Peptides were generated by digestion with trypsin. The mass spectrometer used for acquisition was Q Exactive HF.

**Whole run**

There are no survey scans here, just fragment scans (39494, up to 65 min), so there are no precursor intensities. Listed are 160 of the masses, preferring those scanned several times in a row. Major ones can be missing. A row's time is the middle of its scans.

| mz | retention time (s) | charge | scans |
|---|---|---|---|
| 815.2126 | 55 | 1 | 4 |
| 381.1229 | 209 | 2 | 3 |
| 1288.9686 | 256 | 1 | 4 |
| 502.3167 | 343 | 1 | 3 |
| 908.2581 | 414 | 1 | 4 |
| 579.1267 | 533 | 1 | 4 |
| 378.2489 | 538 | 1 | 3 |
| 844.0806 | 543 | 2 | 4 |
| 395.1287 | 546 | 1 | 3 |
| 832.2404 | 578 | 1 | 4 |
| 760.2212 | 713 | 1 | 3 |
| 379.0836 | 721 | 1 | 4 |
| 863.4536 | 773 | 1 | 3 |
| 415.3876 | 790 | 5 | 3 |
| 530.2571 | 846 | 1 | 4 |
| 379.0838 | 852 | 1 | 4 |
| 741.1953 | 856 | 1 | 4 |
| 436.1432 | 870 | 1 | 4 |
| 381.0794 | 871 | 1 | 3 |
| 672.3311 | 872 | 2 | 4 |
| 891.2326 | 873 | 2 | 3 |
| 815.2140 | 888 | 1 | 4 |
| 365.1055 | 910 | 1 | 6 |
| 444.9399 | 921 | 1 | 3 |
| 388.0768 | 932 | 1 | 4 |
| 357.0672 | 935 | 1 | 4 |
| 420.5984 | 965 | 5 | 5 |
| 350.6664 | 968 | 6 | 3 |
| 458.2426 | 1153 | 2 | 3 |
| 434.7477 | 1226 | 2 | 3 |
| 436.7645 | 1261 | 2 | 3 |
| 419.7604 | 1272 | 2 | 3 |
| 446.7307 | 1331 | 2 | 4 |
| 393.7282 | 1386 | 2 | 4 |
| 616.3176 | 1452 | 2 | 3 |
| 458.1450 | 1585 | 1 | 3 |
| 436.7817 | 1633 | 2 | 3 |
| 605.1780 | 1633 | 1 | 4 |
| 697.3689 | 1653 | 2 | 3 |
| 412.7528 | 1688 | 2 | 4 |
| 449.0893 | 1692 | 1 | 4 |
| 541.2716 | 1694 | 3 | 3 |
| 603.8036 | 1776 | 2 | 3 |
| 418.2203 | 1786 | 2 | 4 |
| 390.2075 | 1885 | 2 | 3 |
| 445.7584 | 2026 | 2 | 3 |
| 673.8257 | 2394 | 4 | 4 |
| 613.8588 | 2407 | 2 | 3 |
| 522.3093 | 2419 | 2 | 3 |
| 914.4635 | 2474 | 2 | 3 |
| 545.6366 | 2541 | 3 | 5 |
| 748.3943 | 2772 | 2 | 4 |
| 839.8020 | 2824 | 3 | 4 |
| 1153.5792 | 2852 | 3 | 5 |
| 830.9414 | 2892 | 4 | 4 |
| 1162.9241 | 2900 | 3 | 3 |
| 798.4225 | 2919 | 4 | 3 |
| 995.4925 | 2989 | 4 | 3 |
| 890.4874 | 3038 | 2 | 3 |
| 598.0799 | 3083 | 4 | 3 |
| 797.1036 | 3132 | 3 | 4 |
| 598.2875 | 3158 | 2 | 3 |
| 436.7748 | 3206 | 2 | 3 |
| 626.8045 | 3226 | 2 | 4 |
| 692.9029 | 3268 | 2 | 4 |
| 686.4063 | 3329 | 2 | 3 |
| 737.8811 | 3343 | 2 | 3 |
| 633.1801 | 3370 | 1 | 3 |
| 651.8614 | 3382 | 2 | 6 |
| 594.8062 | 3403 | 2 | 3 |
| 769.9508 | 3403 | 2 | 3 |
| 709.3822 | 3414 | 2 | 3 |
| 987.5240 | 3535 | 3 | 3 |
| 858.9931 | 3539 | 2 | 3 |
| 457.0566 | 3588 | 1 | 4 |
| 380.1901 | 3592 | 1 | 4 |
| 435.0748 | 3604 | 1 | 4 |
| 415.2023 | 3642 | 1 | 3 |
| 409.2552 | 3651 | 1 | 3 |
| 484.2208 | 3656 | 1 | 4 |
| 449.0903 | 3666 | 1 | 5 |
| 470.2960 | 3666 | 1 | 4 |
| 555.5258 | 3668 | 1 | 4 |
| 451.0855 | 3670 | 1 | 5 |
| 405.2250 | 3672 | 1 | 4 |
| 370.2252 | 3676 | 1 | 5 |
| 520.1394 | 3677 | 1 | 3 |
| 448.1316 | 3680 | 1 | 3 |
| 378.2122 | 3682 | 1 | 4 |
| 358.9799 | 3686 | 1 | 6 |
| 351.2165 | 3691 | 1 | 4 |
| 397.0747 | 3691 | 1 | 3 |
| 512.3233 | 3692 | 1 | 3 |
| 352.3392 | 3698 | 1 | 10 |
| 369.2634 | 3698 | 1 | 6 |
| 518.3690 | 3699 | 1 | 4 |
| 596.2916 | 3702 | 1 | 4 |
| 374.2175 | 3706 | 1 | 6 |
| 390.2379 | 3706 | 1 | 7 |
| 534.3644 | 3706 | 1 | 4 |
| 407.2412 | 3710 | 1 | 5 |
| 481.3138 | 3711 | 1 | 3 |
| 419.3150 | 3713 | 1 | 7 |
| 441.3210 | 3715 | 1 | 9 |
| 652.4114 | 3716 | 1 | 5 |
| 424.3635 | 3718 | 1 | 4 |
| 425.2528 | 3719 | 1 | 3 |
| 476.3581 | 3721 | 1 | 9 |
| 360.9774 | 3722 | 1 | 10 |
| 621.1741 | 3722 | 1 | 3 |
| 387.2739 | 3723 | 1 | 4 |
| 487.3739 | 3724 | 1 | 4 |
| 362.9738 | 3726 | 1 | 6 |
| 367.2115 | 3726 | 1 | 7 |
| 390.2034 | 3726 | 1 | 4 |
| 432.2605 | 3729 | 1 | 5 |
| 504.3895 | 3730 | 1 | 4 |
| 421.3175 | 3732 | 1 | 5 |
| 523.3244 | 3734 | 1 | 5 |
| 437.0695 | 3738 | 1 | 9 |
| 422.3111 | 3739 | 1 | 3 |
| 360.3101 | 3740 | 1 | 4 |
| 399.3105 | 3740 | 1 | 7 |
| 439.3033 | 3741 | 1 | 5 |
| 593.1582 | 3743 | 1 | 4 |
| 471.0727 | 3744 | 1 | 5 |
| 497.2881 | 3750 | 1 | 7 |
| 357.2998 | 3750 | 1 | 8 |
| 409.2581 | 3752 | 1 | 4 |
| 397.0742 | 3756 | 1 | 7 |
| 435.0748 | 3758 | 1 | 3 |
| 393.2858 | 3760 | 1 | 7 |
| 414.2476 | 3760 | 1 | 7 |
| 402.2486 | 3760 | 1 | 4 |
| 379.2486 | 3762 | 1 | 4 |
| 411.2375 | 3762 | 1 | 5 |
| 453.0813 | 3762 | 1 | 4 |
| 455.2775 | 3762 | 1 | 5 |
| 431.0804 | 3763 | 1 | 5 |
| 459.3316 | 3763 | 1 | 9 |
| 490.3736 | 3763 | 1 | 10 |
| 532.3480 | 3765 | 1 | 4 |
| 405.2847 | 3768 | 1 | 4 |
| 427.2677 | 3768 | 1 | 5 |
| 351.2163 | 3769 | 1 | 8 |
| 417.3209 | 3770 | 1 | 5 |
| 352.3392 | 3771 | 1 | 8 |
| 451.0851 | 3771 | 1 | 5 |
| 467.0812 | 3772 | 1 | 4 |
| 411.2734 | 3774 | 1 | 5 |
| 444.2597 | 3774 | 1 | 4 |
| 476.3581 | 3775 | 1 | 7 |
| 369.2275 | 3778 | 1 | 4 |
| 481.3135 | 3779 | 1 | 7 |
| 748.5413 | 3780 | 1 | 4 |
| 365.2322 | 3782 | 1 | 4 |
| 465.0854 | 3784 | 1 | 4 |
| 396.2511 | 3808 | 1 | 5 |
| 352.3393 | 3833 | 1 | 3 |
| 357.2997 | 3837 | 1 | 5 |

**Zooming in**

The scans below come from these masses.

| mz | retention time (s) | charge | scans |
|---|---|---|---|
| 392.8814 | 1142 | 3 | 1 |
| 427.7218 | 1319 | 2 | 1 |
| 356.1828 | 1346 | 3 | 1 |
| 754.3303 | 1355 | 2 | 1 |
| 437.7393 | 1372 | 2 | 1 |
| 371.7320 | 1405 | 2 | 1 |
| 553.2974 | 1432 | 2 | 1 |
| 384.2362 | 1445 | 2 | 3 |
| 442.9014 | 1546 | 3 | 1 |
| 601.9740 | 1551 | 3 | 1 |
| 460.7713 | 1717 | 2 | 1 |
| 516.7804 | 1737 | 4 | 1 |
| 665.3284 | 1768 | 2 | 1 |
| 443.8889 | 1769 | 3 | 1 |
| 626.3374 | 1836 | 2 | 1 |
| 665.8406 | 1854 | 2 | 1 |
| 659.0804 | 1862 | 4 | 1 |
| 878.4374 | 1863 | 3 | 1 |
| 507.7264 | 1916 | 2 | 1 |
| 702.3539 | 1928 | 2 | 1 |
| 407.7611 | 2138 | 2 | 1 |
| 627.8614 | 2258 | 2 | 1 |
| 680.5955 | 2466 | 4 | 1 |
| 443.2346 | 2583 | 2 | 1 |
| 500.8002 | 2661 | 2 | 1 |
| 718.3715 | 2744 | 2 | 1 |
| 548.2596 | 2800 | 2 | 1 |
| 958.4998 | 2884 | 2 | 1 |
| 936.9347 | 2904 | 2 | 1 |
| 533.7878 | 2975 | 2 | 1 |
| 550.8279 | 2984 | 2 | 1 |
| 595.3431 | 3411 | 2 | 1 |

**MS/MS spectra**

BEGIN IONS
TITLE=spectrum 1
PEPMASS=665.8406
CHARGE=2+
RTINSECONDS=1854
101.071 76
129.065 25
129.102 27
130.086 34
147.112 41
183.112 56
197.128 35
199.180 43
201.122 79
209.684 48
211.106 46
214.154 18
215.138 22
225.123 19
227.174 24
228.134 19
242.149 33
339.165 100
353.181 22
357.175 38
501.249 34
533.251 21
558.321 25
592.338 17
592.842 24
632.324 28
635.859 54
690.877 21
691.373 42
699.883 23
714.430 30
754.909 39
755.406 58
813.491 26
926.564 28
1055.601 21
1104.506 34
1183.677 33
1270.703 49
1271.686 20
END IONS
Peptide candidates: {"ILEDEVVGEEAK": 0.90}
Fragment annotation:
ion	m/z
y1-18	129.10
y1-17	130.09
y1	147.11
a2	199.18
y2-17	201.12
b2	227.17
y5	533.25
y6	632.32
y10	1104.51

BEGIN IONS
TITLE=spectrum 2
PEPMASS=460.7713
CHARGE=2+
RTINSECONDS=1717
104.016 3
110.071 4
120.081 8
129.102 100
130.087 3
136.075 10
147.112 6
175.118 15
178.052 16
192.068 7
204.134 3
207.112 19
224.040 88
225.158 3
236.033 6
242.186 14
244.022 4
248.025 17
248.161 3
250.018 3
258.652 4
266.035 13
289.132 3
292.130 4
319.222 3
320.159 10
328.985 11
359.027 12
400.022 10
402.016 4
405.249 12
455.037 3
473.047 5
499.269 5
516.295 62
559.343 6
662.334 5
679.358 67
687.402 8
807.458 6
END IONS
Peptide candidates: {"LKYPLMR": 0.80}
Fragment annotation:
ion	m/z
immonium Y	136.08
y1	175.12
b2-17	225.16
b2	242.19
y4^2+	258.65
y2-17	289.13
b3	405.25
y4-17	499.27
y4	516.30
y5-17	662.33
y5	679.36
y6	807.46

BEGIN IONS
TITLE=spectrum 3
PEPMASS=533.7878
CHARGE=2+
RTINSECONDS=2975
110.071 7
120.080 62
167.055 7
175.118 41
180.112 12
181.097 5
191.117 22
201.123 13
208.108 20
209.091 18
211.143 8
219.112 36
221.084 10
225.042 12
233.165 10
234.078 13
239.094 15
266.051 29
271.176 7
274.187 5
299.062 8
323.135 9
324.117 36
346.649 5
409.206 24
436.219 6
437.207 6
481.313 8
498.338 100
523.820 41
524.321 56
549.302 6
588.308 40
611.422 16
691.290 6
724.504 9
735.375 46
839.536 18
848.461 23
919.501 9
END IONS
Peptide candidates: {"FALFGLQDR": 0.99}
Fragment annotation:
ion	m/z
immonium F	120.08
y1	175.12
a2	191.12
b2	219.11
y5	588.31
y6	735.38
y7	848.46
y8	919.50

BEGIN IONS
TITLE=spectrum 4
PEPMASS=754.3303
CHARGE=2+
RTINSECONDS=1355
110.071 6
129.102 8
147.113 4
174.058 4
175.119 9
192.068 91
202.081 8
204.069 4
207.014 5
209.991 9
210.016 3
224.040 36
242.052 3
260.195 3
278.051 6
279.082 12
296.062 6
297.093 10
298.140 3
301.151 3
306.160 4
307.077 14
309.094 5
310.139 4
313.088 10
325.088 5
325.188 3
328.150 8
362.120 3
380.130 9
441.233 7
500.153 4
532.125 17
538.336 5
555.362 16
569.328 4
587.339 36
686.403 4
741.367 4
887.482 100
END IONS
Peptide candidates: unassigned

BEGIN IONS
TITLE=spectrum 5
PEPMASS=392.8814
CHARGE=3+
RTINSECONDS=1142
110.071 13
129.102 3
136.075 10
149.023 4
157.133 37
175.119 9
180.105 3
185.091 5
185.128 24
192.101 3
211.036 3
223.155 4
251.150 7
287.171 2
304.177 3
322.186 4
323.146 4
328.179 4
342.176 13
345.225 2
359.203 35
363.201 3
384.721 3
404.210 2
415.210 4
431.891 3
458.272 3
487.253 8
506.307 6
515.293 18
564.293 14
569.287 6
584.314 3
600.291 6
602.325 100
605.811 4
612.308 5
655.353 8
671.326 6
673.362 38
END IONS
Peptide candidates: {"HLAALAGQHMK": 0.90}
Fragment annotation:
ion	m/z
immonium H	110.07
y1-18	129.10
a2	223.16
b2	251.15
b3-18	304.18
b3	322.19
y3	415.21
b5	506.31
y5	600.29
y6	671.33

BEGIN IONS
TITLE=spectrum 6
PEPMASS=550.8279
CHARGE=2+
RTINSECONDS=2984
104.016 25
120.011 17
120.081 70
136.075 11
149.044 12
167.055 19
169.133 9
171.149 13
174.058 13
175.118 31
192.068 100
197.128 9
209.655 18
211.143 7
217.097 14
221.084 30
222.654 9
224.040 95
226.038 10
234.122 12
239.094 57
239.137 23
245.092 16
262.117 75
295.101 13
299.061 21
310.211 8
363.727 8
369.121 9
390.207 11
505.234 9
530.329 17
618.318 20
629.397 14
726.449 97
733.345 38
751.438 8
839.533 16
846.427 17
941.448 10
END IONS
Peptide candidates: {"FNLPVLIER": 0.99}
Fragment annotation:
ion	m/z
immonium F	120.08
y1	175.12
a2	234.12
b2-17	245.09
b2	262.12
int LPV	310.21
y6^2+	363.73
y4	530.33
y5	629.40
y6	726.45
y7	839.53

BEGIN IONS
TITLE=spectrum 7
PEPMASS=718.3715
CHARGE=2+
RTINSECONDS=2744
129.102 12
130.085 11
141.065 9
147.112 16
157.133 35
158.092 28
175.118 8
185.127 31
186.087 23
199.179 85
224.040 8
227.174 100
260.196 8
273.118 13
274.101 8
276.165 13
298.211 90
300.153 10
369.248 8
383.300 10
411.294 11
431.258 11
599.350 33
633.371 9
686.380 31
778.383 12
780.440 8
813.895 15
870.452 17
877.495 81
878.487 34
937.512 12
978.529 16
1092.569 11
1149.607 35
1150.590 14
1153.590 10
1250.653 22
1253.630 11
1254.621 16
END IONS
Peptide candidates: {"NATGNTPFMLITR": 0.99}
Fragment annotation:
ion	m/z
a2	158.09
y1	175.12
b2	186.09
int TGN	273.12
y2	276.17
y5	633.37
y6	780.44
y7	877.50
y8	978.53
y10	1149.61
y11	1250.65
Apparently also in the isolation window: ILAILADSVTTDHISPAGNIK, charge 3, m/z 717.07; its peaks: y1 147.11, b2 227.17, y2 260.20, b3 298.21, b4 411.29, y4 431.26, y6 599.35, y7 686.38

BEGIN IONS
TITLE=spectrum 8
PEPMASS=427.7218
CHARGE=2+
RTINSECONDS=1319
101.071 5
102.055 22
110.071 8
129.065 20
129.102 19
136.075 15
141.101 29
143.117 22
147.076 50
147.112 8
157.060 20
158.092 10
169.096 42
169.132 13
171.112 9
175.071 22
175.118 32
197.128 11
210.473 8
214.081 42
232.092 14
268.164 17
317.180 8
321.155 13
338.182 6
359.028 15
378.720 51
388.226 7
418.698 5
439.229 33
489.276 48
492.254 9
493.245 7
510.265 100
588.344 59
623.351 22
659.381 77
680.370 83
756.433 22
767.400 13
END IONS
Peptide candidates: {"SSGLATYR": 0.99}
Fragment annotation:
ion	m/z
immonium Y	136.08
int GL-28	143.12
a2	147.08
b2-18	157.06
y1-17	158.09
int GL	171.11
b2	175.07
y1	175.12
b3-18	214.08
b3	232.09
y2-17	321.16
y2	338.18
y3	439.23
y4-18	492.25
y4	510.27
y5	623.35
y6	680.37
y7	767.40
Apparently also in the isolation window: VPAVTVNR, charge 2, m/z 428.26; its peaks: b2 197.13, b3 268.16, y3 388.23, y4 489.28, y5 588.34, y6 659.38, y7 756.43

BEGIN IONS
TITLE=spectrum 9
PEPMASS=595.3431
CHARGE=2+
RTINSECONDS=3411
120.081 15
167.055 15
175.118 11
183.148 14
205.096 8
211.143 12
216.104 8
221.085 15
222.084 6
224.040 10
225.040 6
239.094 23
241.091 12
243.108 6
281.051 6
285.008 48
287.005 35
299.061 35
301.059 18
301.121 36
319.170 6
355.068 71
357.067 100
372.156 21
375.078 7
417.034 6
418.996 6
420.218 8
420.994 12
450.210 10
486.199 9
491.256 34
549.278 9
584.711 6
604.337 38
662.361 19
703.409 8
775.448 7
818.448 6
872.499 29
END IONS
Peptide candidates: {"FGLPLLVGMSR": 0.90}
Fragment annotation:
ion	m/z
immonium F	120.08
y1	175.12
b2	205.10
y4	450.21
y5	549.28
y6	662.36
y7	775.45
y8	872.50

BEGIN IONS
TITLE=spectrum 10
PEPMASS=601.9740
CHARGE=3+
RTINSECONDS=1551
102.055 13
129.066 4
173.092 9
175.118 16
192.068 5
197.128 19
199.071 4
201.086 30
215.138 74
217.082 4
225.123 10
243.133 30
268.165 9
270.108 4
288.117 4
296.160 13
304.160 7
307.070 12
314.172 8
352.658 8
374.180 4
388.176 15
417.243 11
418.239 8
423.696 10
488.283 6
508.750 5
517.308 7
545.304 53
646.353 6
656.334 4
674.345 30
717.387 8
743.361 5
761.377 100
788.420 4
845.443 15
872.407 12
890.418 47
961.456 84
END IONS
Peptide candidates: {"GTHDVHGAALGAAEVAATR": 0.90}
Fragment annotation:
ion	m/z
immonium E	102.06
y1	175.12
b7^2+	352.66
b8^2+	388.18
y4	418.24
b9^2+	423.70
b11^2+	508.75
y5	517.31
y6	646.35
y7	717.39
y8	788.42
y9	845.44

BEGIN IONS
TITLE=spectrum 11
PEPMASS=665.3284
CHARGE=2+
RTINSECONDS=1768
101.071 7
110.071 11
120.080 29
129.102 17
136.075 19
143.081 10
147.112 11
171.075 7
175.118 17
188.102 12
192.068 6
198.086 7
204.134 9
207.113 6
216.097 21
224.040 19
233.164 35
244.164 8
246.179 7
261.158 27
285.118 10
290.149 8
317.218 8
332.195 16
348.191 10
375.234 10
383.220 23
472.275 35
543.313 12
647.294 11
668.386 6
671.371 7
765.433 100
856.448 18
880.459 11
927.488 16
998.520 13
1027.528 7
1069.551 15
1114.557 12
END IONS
Peptide candidates: {"NTSFDPGHVSIR": 0.99}
Fragment annotation:
ion	m/z
immonium H	110.07
immonium F	120.08
y1	175.12
a2	188.10
b2-18	198.09
b2	216.10
b3-18	285.12
y3	375.23
y7^2+	383.22
y6	668.39
y7	765.43
y8	880.46
y9	1027.53
y10	1114.56
Apparently also in the isolation window: LFAAAGQQAPEVK, charge 2, m/z 665.36; its peaks: y1 147.11, y2 246.18, b2 261.16, b3 332.20, y4 472.28, y5 543.31, y6 671.37, y8 856.45, y9 927.49, y10 998.52

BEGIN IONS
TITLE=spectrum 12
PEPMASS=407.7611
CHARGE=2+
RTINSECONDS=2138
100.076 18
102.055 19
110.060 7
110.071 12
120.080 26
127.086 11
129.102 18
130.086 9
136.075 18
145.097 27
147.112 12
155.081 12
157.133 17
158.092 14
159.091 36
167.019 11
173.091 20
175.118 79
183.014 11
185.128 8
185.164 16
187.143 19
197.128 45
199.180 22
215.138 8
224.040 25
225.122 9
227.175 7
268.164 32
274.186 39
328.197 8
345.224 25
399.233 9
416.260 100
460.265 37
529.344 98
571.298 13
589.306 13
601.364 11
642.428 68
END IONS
Peptide candidates: {"ATLLAGIR": 0.99}
Fragment annotation:
ion	m/z
a2	145.10
b2-18	155.08
int LA-28	157.13
y1-17	158.09
b2	173.09
y1	175.12
int LA	185.13
int TL-28	187.14
int TL-18	197.13
int LL-28	199.18
int TL	215.14
int LL	227.18
b3-18	268.16
y3-17	328.20
y3	345.22
y4-17	399.23
y4	416.26
y5	529.34
y6	642.43

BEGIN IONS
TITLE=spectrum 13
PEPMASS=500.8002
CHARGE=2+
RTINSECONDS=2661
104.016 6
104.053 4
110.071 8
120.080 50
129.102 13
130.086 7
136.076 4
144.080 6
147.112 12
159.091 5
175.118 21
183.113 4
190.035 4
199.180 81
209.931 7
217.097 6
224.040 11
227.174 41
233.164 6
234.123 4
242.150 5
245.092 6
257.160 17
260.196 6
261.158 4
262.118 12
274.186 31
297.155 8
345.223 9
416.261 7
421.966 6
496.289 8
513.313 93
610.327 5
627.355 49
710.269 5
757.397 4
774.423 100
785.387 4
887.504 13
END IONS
Peptide candidates: {"LLFNPAGLR": 0.99}
Fragment annotation:
ion	m/z
immonium F	120.08
y1	175.12
a2	199.18
b2	227.17
int LF-28	233.16
int FN-28	234.12
int AGL	242.15
y5^2+	257.16
int LF	261.16
int FN	262.12
y3	345.22
y4	416.26
y5-17	496.29
y5	513.31
y6-17	610.33
y6	627.36
y7-17	757.40
y7	774.42
y8	887.50

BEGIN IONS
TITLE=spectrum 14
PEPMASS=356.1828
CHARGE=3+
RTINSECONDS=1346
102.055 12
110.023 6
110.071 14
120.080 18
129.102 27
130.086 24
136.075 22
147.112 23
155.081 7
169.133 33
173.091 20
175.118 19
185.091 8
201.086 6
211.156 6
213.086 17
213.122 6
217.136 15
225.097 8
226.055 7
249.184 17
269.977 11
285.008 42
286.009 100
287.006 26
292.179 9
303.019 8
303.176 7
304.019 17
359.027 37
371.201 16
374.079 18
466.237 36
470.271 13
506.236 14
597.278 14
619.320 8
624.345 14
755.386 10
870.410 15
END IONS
Peptide candidates: {"VPDMSAYRK": 0.99}
Fragment annotation:
ion	m/z
y1-18	129.10
y1-17	130.09
immonium Y	136.08
y1	147.11
a2	169.13
y5	624.35
y6	755.39
y7	870.41

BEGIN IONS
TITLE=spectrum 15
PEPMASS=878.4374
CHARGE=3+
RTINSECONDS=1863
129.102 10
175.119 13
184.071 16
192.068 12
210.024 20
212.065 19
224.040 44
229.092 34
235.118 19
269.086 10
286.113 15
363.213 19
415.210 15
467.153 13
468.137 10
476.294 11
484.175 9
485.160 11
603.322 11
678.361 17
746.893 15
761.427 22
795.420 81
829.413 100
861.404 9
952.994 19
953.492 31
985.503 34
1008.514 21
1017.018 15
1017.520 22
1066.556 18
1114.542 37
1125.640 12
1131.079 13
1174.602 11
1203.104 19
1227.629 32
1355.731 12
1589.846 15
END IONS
Peptide candidates: {"NNGSEVQSLDPHKIEGVPENNVTR": 0.99}
Fragment annotation:
ion	m/z
y1	175.12
b2-17	212.07
b2	229.09
int PH	235.12
b3-17	269.09
b3	286.11
int PHK	363.21
y7^2+	415.21
int PHKI	476.29
b5-18	484.18
b5-17	485.16
y5	603.32
y12^2+	678.36
y13^2+	746.89
y14^2+	795.42
y7	829.41
y17^2+	952.99
y17^2+ isotope	953.49
y9	985.50
y18-17^2+	1008.51
y18^2+	1017.02
y18^2+ isotope	1017.52
y19^2+	1066.56
y10	1114.54
y20^2+	1131.08
y21^2+	1174.60
y22^2+	1203.10
y11	1227.63
y12	1355.73
y14	1589.85

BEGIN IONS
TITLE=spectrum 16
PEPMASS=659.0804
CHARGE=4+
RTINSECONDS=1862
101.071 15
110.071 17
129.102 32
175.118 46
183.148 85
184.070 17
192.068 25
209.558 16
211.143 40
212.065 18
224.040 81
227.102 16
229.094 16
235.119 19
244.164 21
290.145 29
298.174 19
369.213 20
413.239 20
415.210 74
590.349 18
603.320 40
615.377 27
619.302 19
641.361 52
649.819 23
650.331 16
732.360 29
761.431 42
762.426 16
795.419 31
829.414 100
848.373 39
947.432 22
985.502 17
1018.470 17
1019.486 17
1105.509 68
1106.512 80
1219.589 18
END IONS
The same neutral mass as scan 15, at another charge and at about the same time. The peaks in common include that scan's b2, y1, y5, y7, y7^2+, y9 and y14^2+.
Peptide candidates: {"NNGSEVQSLDPHKIEGVPENNVTR": 0.90}
Fragment annotation:
ion	m/z
immonium Q	101.07
immonium H	110.07
y1	175.12
b2-17	212.07
b2	229.09
y7^2+	415.21
y5	603.32
y6	732.36
y14^2+	795.42
y7	829.41
y9	985.50

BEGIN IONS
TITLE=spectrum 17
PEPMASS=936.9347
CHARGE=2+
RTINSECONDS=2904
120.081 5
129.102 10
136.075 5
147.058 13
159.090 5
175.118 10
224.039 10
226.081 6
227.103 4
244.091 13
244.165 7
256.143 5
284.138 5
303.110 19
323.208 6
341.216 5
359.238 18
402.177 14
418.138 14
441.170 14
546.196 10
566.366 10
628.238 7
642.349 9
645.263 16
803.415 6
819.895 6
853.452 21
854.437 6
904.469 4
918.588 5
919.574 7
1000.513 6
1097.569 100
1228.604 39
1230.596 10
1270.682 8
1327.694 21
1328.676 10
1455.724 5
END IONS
Peptide candidates: {"NEC[+71.0371]QVMPFPNPADIAR": 0.60, "NEC[+71.0371]QVMPFPNPADLAR": 0.30}
Fragment annotation (best match):
ion	m/z
immonium F	120.08
y1	175.12
b2-18	226.08
b2	244.09
int C[+71.0371]Q	303.11
y3	359.24
int C[+71.0371]QV	402.18
b3	418.14
b4	546.20
b5-17	628.24
y6	642.35
b5	645.26
y8	853.45
y9	1000.51
y10	1097.57
y11	1228.60
y13	1455.72

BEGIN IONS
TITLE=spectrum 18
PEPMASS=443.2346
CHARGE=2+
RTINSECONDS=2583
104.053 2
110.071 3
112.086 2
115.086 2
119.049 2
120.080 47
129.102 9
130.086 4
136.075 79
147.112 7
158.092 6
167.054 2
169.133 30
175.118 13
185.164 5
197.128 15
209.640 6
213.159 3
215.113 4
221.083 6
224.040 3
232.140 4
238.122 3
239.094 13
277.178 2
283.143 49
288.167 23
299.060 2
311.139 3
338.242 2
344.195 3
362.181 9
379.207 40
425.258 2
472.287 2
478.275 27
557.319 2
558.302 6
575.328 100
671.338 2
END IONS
Peptide candidates: {"YFPVFGR": 0.99}
Fragment annotation:
ion	m/z
immonium R-17	112.09
immonium F	120.08
immonium Y	136.08
y1-17	158.09
int PV-28	169.13
y1	175.12
int PV	197.13
y2-17	215.11
y2	232.14
a2	283.14
y5^2+	288.17
b2	311.14
int FPV	344.20
y3-17	362.18
y3	379.21
y4	478.28
y5-17	558.30
y5	575.33

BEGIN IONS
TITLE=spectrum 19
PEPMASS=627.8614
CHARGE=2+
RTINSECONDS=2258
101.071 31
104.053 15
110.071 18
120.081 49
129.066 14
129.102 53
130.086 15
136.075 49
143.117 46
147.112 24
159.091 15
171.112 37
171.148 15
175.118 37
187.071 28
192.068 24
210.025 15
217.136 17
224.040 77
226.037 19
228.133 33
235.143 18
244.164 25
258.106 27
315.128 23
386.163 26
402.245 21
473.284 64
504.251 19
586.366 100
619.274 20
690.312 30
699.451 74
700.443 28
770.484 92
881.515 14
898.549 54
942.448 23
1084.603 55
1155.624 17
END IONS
Peptide candidates: {"VAGEQAILALNR": 0.99}
Fragment annotation:
ion	m/z
immonium Q	101.07
int AG	129.07
a2	143.12
b2	171.11
y1	175.12
int GE	187.07
b3	228.13
int EQ	258.11
int GEQ	315.13
int AGEQ	386.16
y3	402.25
y4	473.28
y5	586.37
y6	699.45
y7	770.48
y8-17	881.52
y8	898.55
y10	1084.60

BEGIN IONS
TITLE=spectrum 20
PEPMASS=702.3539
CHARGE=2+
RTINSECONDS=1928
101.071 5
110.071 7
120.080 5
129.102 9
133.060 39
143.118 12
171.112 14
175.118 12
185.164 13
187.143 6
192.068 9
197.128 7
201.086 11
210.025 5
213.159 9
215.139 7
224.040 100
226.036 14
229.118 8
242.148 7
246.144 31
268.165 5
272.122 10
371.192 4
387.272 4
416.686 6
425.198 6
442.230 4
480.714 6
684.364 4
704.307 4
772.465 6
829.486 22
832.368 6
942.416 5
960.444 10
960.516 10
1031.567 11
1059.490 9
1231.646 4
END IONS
Peptide candidates: {"LTASSDEQQVVIN": 0.99}
Fragment annotation:
ion	m/z
immonium Q	101.07
y1	133.06
a2	187.14
b2-18	197.13
b2	215.14
y2-17	229.12
y2	246.14
b3-18	268.17
b5-18	442.23
b7	704.31
b8	832.37
b9-18	942.42
b10	1059.49
Apparently also in the isolation window: AVAEAMGSQAVIVR, charge 2, m/z 701.38; its peaks: b2 171.11, y1 175.12, b3 242.15, b4 371.19, y3 387.27, y7 772.47, y8 829.49, y10 1031.57, y12 1231.65

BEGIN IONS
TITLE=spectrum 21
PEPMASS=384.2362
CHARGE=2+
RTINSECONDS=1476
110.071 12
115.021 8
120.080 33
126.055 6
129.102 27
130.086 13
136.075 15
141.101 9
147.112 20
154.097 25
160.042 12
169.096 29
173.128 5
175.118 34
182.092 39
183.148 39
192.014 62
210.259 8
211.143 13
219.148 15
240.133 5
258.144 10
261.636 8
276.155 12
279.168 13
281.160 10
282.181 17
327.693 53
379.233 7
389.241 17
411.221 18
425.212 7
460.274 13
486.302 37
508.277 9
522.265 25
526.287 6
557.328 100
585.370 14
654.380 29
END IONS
Peptide candidates: {"LPPALEK": 0.99}
Fragment annotation:
ion	m/z
y1-18	129.10
y1-17	130.09
int PA-28	141.10
y1	147.11
int PA	169.10
a2	183.15
b2	211.14
y2-18	258.14
y2	276.16
y5^2+	279.17
int PAL	282.18
y6^2+	327.69
b4	379.23
y3	389.24
int PALE	411.22
y4	460.27
int PPALE	508.28
y5	557.33
y6	654.38

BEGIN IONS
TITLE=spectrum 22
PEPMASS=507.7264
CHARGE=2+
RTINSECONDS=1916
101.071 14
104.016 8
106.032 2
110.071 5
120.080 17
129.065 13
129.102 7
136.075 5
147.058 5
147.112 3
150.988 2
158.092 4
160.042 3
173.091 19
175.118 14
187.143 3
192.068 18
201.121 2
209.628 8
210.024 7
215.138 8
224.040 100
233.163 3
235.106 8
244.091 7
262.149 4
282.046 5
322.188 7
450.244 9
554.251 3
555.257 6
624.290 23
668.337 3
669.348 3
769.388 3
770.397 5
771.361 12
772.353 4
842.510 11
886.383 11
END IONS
Peptide candidates: {"GADFC[+71.0371]QFR": 0.90}
Fragment annotation:
ion	m/z
a2	101.07
immonium F	120.08
b2	129.07
y1-17	158.09
y1	175.12
b3	244.09
y2	322.19
y3	450.24
y4	624.29
y5	771.36
y6	886.38

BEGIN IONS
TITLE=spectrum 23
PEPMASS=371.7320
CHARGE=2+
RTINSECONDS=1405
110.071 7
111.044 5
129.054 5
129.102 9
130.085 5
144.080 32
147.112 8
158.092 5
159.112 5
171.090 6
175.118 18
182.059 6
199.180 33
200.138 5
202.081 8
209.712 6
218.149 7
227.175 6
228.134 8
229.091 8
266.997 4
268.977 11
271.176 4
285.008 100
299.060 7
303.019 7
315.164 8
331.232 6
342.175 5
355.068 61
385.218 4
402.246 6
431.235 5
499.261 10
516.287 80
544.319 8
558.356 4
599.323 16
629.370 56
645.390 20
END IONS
Peptide candidates: {"LLGGNIR": 0.80, "ILGGINR": 0.10}
Fragment annotation (best match):
ion	m/z
y1-17	158.09
y1	175.12
a2	199.18
b2	227.18
int LGG	228.13
int GGN	229.09
y2-17	271.18
int LGGN	342.18
y3-17	385.22
y3	402.25
y5-17	499.26
y5	516.29
y6	629.37

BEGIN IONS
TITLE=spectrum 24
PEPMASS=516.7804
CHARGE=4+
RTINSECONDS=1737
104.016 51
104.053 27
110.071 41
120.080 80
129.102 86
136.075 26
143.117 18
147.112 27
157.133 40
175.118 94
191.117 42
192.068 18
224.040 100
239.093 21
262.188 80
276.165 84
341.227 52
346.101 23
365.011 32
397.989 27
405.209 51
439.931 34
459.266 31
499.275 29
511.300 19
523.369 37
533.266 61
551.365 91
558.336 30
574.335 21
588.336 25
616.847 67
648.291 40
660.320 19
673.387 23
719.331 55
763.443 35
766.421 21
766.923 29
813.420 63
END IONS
Peptide candidates: {"ALRPLPDKFHGLADQETR": 0.99}
Fragment annotation:
ion	m/z
immonium H	110.07
immonium F	120.08
a2	157.13
y1	175.12
y2	276.17
b3	341.23
y3	405.21
a5	523.37
y4	533.27
b5	551.37
b10^2+	588.34
b11^2+	616.85
y5	648.29
b12^2+	673.39
y6	719.33
b7	763.44
b14^2+	766.42
b14^2+ isotope	766.92

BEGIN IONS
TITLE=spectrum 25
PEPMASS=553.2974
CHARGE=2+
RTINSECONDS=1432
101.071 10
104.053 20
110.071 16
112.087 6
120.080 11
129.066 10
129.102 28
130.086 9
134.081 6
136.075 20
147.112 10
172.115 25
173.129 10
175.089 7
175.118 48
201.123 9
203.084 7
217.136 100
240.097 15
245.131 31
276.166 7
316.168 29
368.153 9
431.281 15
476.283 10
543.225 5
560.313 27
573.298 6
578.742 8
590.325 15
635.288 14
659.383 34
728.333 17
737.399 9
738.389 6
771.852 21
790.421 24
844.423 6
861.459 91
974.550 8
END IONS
Peptide candidates: {"MIAMVEGAKR": 0.99}
Fragment annotation:
ion	m/z
int GA-28	101.07
immonium M	104.05
immonium R-17	112.09
int GA	129.07
int AM-28	175.09
y1	175.12
int AM	203.08
a2	217.14
b2	245.13
b3	316.17
y5	560.31
y6	659.38
y7	790.42
y8	861.46
y9	974.55

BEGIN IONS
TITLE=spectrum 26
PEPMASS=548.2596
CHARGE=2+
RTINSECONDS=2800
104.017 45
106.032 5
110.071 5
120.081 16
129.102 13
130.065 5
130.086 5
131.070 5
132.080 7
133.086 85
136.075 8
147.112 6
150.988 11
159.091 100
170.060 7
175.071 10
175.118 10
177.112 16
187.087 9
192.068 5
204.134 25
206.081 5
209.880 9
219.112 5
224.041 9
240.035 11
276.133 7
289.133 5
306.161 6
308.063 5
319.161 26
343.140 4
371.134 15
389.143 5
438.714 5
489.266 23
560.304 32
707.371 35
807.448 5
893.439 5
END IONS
Peptide candidates: {"DSWFAGIDGK": 0.99}
Fragment annotation:
ion	m/z
immonium F	120.08
y1-18	129.10
y1-17	130.09
y1	147.11
immonium W	159.09
a2	175.07
y2	204.13
int FA	219.11
int FAG	276.13
y3	319.16
b3-18	371.13
b3	389.14
y8-17^2+	438.71
y5	489.27
y6	560.30
y7	707.37
y8	893.44

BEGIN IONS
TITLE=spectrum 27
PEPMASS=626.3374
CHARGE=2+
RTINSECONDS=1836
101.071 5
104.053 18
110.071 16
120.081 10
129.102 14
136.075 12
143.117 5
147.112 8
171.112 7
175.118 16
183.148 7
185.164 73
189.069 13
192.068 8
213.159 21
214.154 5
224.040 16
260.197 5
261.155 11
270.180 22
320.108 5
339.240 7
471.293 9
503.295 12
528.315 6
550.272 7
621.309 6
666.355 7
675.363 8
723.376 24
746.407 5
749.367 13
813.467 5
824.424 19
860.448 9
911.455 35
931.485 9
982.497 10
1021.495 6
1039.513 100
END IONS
Peptide candidates: {"VIGASTGYGLASR": 0.99}
Fragment annotation:
ion	m/z
immonium Y	136.08
int IG-28	143.12
int IG	171.11
y1	175.12
a2	185.16
b2	213.16
b3	270.18
y5	503.30
y6	666.36
y7	723.38
y8	824.42
y9	911.46
y10	982.50
y11-18	1021.50
y11	1039.51

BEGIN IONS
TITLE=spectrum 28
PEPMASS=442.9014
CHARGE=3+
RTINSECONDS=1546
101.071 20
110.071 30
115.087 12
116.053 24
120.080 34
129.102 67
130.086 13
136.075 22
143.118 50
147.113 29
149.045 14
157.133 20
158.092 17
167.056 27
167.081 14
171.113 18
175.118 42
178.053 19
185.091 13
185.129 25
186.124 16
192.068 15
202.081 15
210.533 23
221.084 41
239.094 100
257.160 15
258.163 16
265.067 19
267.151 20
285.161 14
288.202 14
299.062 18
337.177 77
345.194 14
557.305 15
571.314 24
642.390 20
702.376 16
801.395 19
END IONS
Peptide candidates: {"GLQQVTAHYGPR": 0.60, "GGRVFRSSDFAK": 0.10}
Fragment annotation (best match):
ion	m/z
immonium Q	101.07
immonium H	110.07
immonium Y	136.08
a2	143.12
y1-17	158.09
b2	171.11
y1	175.12
y7	801.40

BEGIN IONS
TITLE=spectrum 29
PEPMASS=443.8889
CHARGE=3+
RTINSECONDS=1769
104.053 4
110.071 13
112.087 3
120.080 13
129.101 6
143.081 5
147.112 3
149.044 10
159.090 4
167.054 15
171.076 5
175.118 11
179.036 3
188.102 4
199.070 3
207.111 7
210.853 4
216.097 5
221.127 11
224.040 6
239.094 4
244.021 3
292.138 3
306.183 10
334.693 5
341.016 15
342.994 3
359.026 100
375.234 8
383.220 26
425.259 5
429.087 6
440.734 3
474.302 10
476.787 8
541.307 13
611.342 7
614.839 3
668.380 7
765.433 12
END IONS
The same neutral mass as scan 11, in a different charge state and at about the same time. Shared peaks include that scan's b2, y1, y3, y6, y7 and y7^2+.
Peptide candidates: {"NTSFDPGHVSIR": 0.99}
Fragment annotation:
ion	m/z
immonium H	110.07
immonium R-17	112.09
immonium F	120.08
y1	175.12
a2	188.10
b2-17	199.07
b2	216.10
int PGH	292.14
y5^2+	306.18
y6^2+	334.69
y3	375.23
y7^2+	383.22
y8^2+	440.73
y4	474.30
y6	668.38
y7	765.43

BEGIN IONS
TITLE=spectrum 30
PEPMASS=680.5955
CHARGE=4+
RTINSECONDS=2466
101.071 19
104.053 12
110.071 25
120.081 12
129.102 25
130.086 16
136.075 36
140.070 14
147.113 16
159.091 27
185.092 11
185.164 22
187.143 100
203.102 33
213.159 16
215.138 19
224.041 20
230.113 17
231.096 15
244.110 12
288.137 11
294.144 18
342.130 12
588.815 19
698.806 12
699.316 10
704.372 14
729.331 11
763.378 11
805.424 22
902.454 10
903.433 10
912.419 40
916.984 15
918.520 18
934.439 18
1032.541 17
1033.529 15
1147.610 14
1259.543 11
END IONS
Peptide candidates: {"TETTPDELWLVQHHPVFTQGQAGK": 0.60}
Fragment annotation:
ion	m/z
immonium Q	101.07
immonium H	110.07
immonium F	120.08
y1-18	129.10
y1-17	130.09
y1	147.11
immonium W	159.09
a2	203.10
b2	231.10
int PDE	342.13
y16^2+	916.98
y10	1032.54

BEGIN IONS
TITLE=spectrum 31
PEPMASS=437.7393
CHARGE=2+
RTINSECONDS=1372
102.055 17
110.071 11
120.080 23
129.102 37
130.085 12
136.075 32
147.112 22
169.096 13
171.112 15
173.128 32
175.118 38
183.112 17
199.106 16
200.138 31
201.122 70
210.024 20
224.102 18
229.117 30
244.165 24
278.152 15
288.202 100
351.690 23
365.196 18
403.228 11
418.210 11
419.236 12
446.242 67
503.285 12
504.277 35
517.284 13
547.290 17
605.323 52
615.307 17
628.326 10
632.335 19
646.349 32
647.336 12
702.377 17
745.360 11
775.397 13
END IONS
Peptide candidates: {"VEVTPAMK": 0.99}
Fragment annotation:
ion	m/z
immonium E	102.06
y1-18	129.10
y1-17	130.09
y1	147.11
a2	201.12
b2	229.12
y2	278.15
y4	446.24
y5	547.29
y6	646.35
y7	775.40

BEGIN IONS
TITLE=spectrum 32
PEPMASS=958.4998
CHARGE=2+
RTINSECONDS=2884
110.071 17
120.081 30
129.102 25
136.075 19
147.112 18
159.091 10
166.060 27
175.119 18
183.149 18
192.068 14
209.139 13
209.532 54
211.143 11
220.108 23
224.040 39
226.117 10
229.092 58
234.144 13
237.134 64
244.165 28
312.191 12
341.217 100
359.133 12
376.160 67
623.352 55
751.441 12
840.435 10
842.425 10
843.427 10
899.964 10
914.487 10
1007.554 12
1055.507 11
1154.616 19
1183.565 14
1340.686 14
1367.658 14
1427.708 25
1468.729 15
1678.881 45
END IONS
Peptide candidates: {"VHPITALQTEYSLWTR as its M+1 isotope": 0.75}
Fragment annotation:
ion	m/z
immonium H	110.07
immonium Y	136.08
immonium W	159.09
y1	175.12
a2	209.14
b2	237.13
int PIT	312.19
y15-17^2+	899.96
y8	1055.51
y9	1183.57
b12	1340.69
y12	1468.73
y14	1678.88

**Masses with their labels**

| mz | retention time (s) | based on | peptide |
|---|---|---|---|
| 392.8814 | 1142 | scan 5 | HLAALAGQHMK |
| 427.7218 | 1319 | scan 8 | SSGLATYR |
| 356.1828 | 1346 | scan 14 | VPDMSAYRK |
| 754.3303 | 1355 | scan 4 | unknown |
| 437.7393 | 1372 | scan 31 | VEVTPAMK |
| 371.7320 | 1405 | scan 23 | LLGGNIR (uncertain) |
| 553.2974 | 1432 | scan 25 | MIAMVEGAKR |
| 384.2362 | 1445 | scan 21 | LPPALEK |
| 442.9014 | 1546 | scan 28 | GLQQVTAHYGPR (uncertain) |
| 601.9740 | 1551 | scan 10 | GTHDVHGAALGAAEVAATR |
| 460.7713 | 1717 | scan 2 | LKYPLMR (uncertain) |
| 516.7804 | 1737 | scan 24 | ALRPLPDKFHGLADQETR |
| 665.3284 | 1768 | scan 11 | NTSFDPGHVSIR |
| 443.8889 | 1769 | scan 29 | NTSFDPGHVSIR |
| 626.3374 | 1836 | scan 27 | VIGASTGYGLASR |
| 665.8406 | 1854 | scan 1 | ILEDEVVGEEAK |
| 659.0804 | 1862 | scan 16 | NNGSEVQSLDPHKIEGVPENNVTR |
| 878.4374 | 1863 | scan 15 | NNGSEVQSLDPHKIEGVPENNVTR |
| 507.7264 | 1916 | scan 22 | GADFC[+71.0371]QFR |
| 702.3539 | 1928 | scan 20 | LTASSDEQQVVIN |
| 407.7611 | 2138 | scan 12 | ATLLAGIR |
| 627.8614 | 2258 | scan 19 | VAGEQAILALNR |
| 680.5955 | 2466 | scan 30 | TETTPDELWLVQHHPVFTQGQAGK (uncertain) |
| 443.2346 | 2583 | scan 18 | YFPVFGR |
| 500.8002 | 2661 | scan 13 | LLFNPAGLR |
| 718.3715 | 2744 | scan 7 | NATGNTPFMLITR |
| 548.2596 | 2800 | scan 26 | DSWFAGIDGK |
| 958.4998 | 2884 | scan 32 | VHPITALQTEYSLWTR as its M+1 isotope (uncertain) |
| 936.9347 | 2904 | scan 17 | NEC[+71.0371]QVMPFPNPADIAR (I or L uncertain) |
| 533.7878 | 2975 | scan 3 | FALFGLQDR |
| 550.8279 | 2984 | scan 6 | FNLPVLIER |
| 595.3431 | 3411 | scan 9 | FGLPLLVGMSR |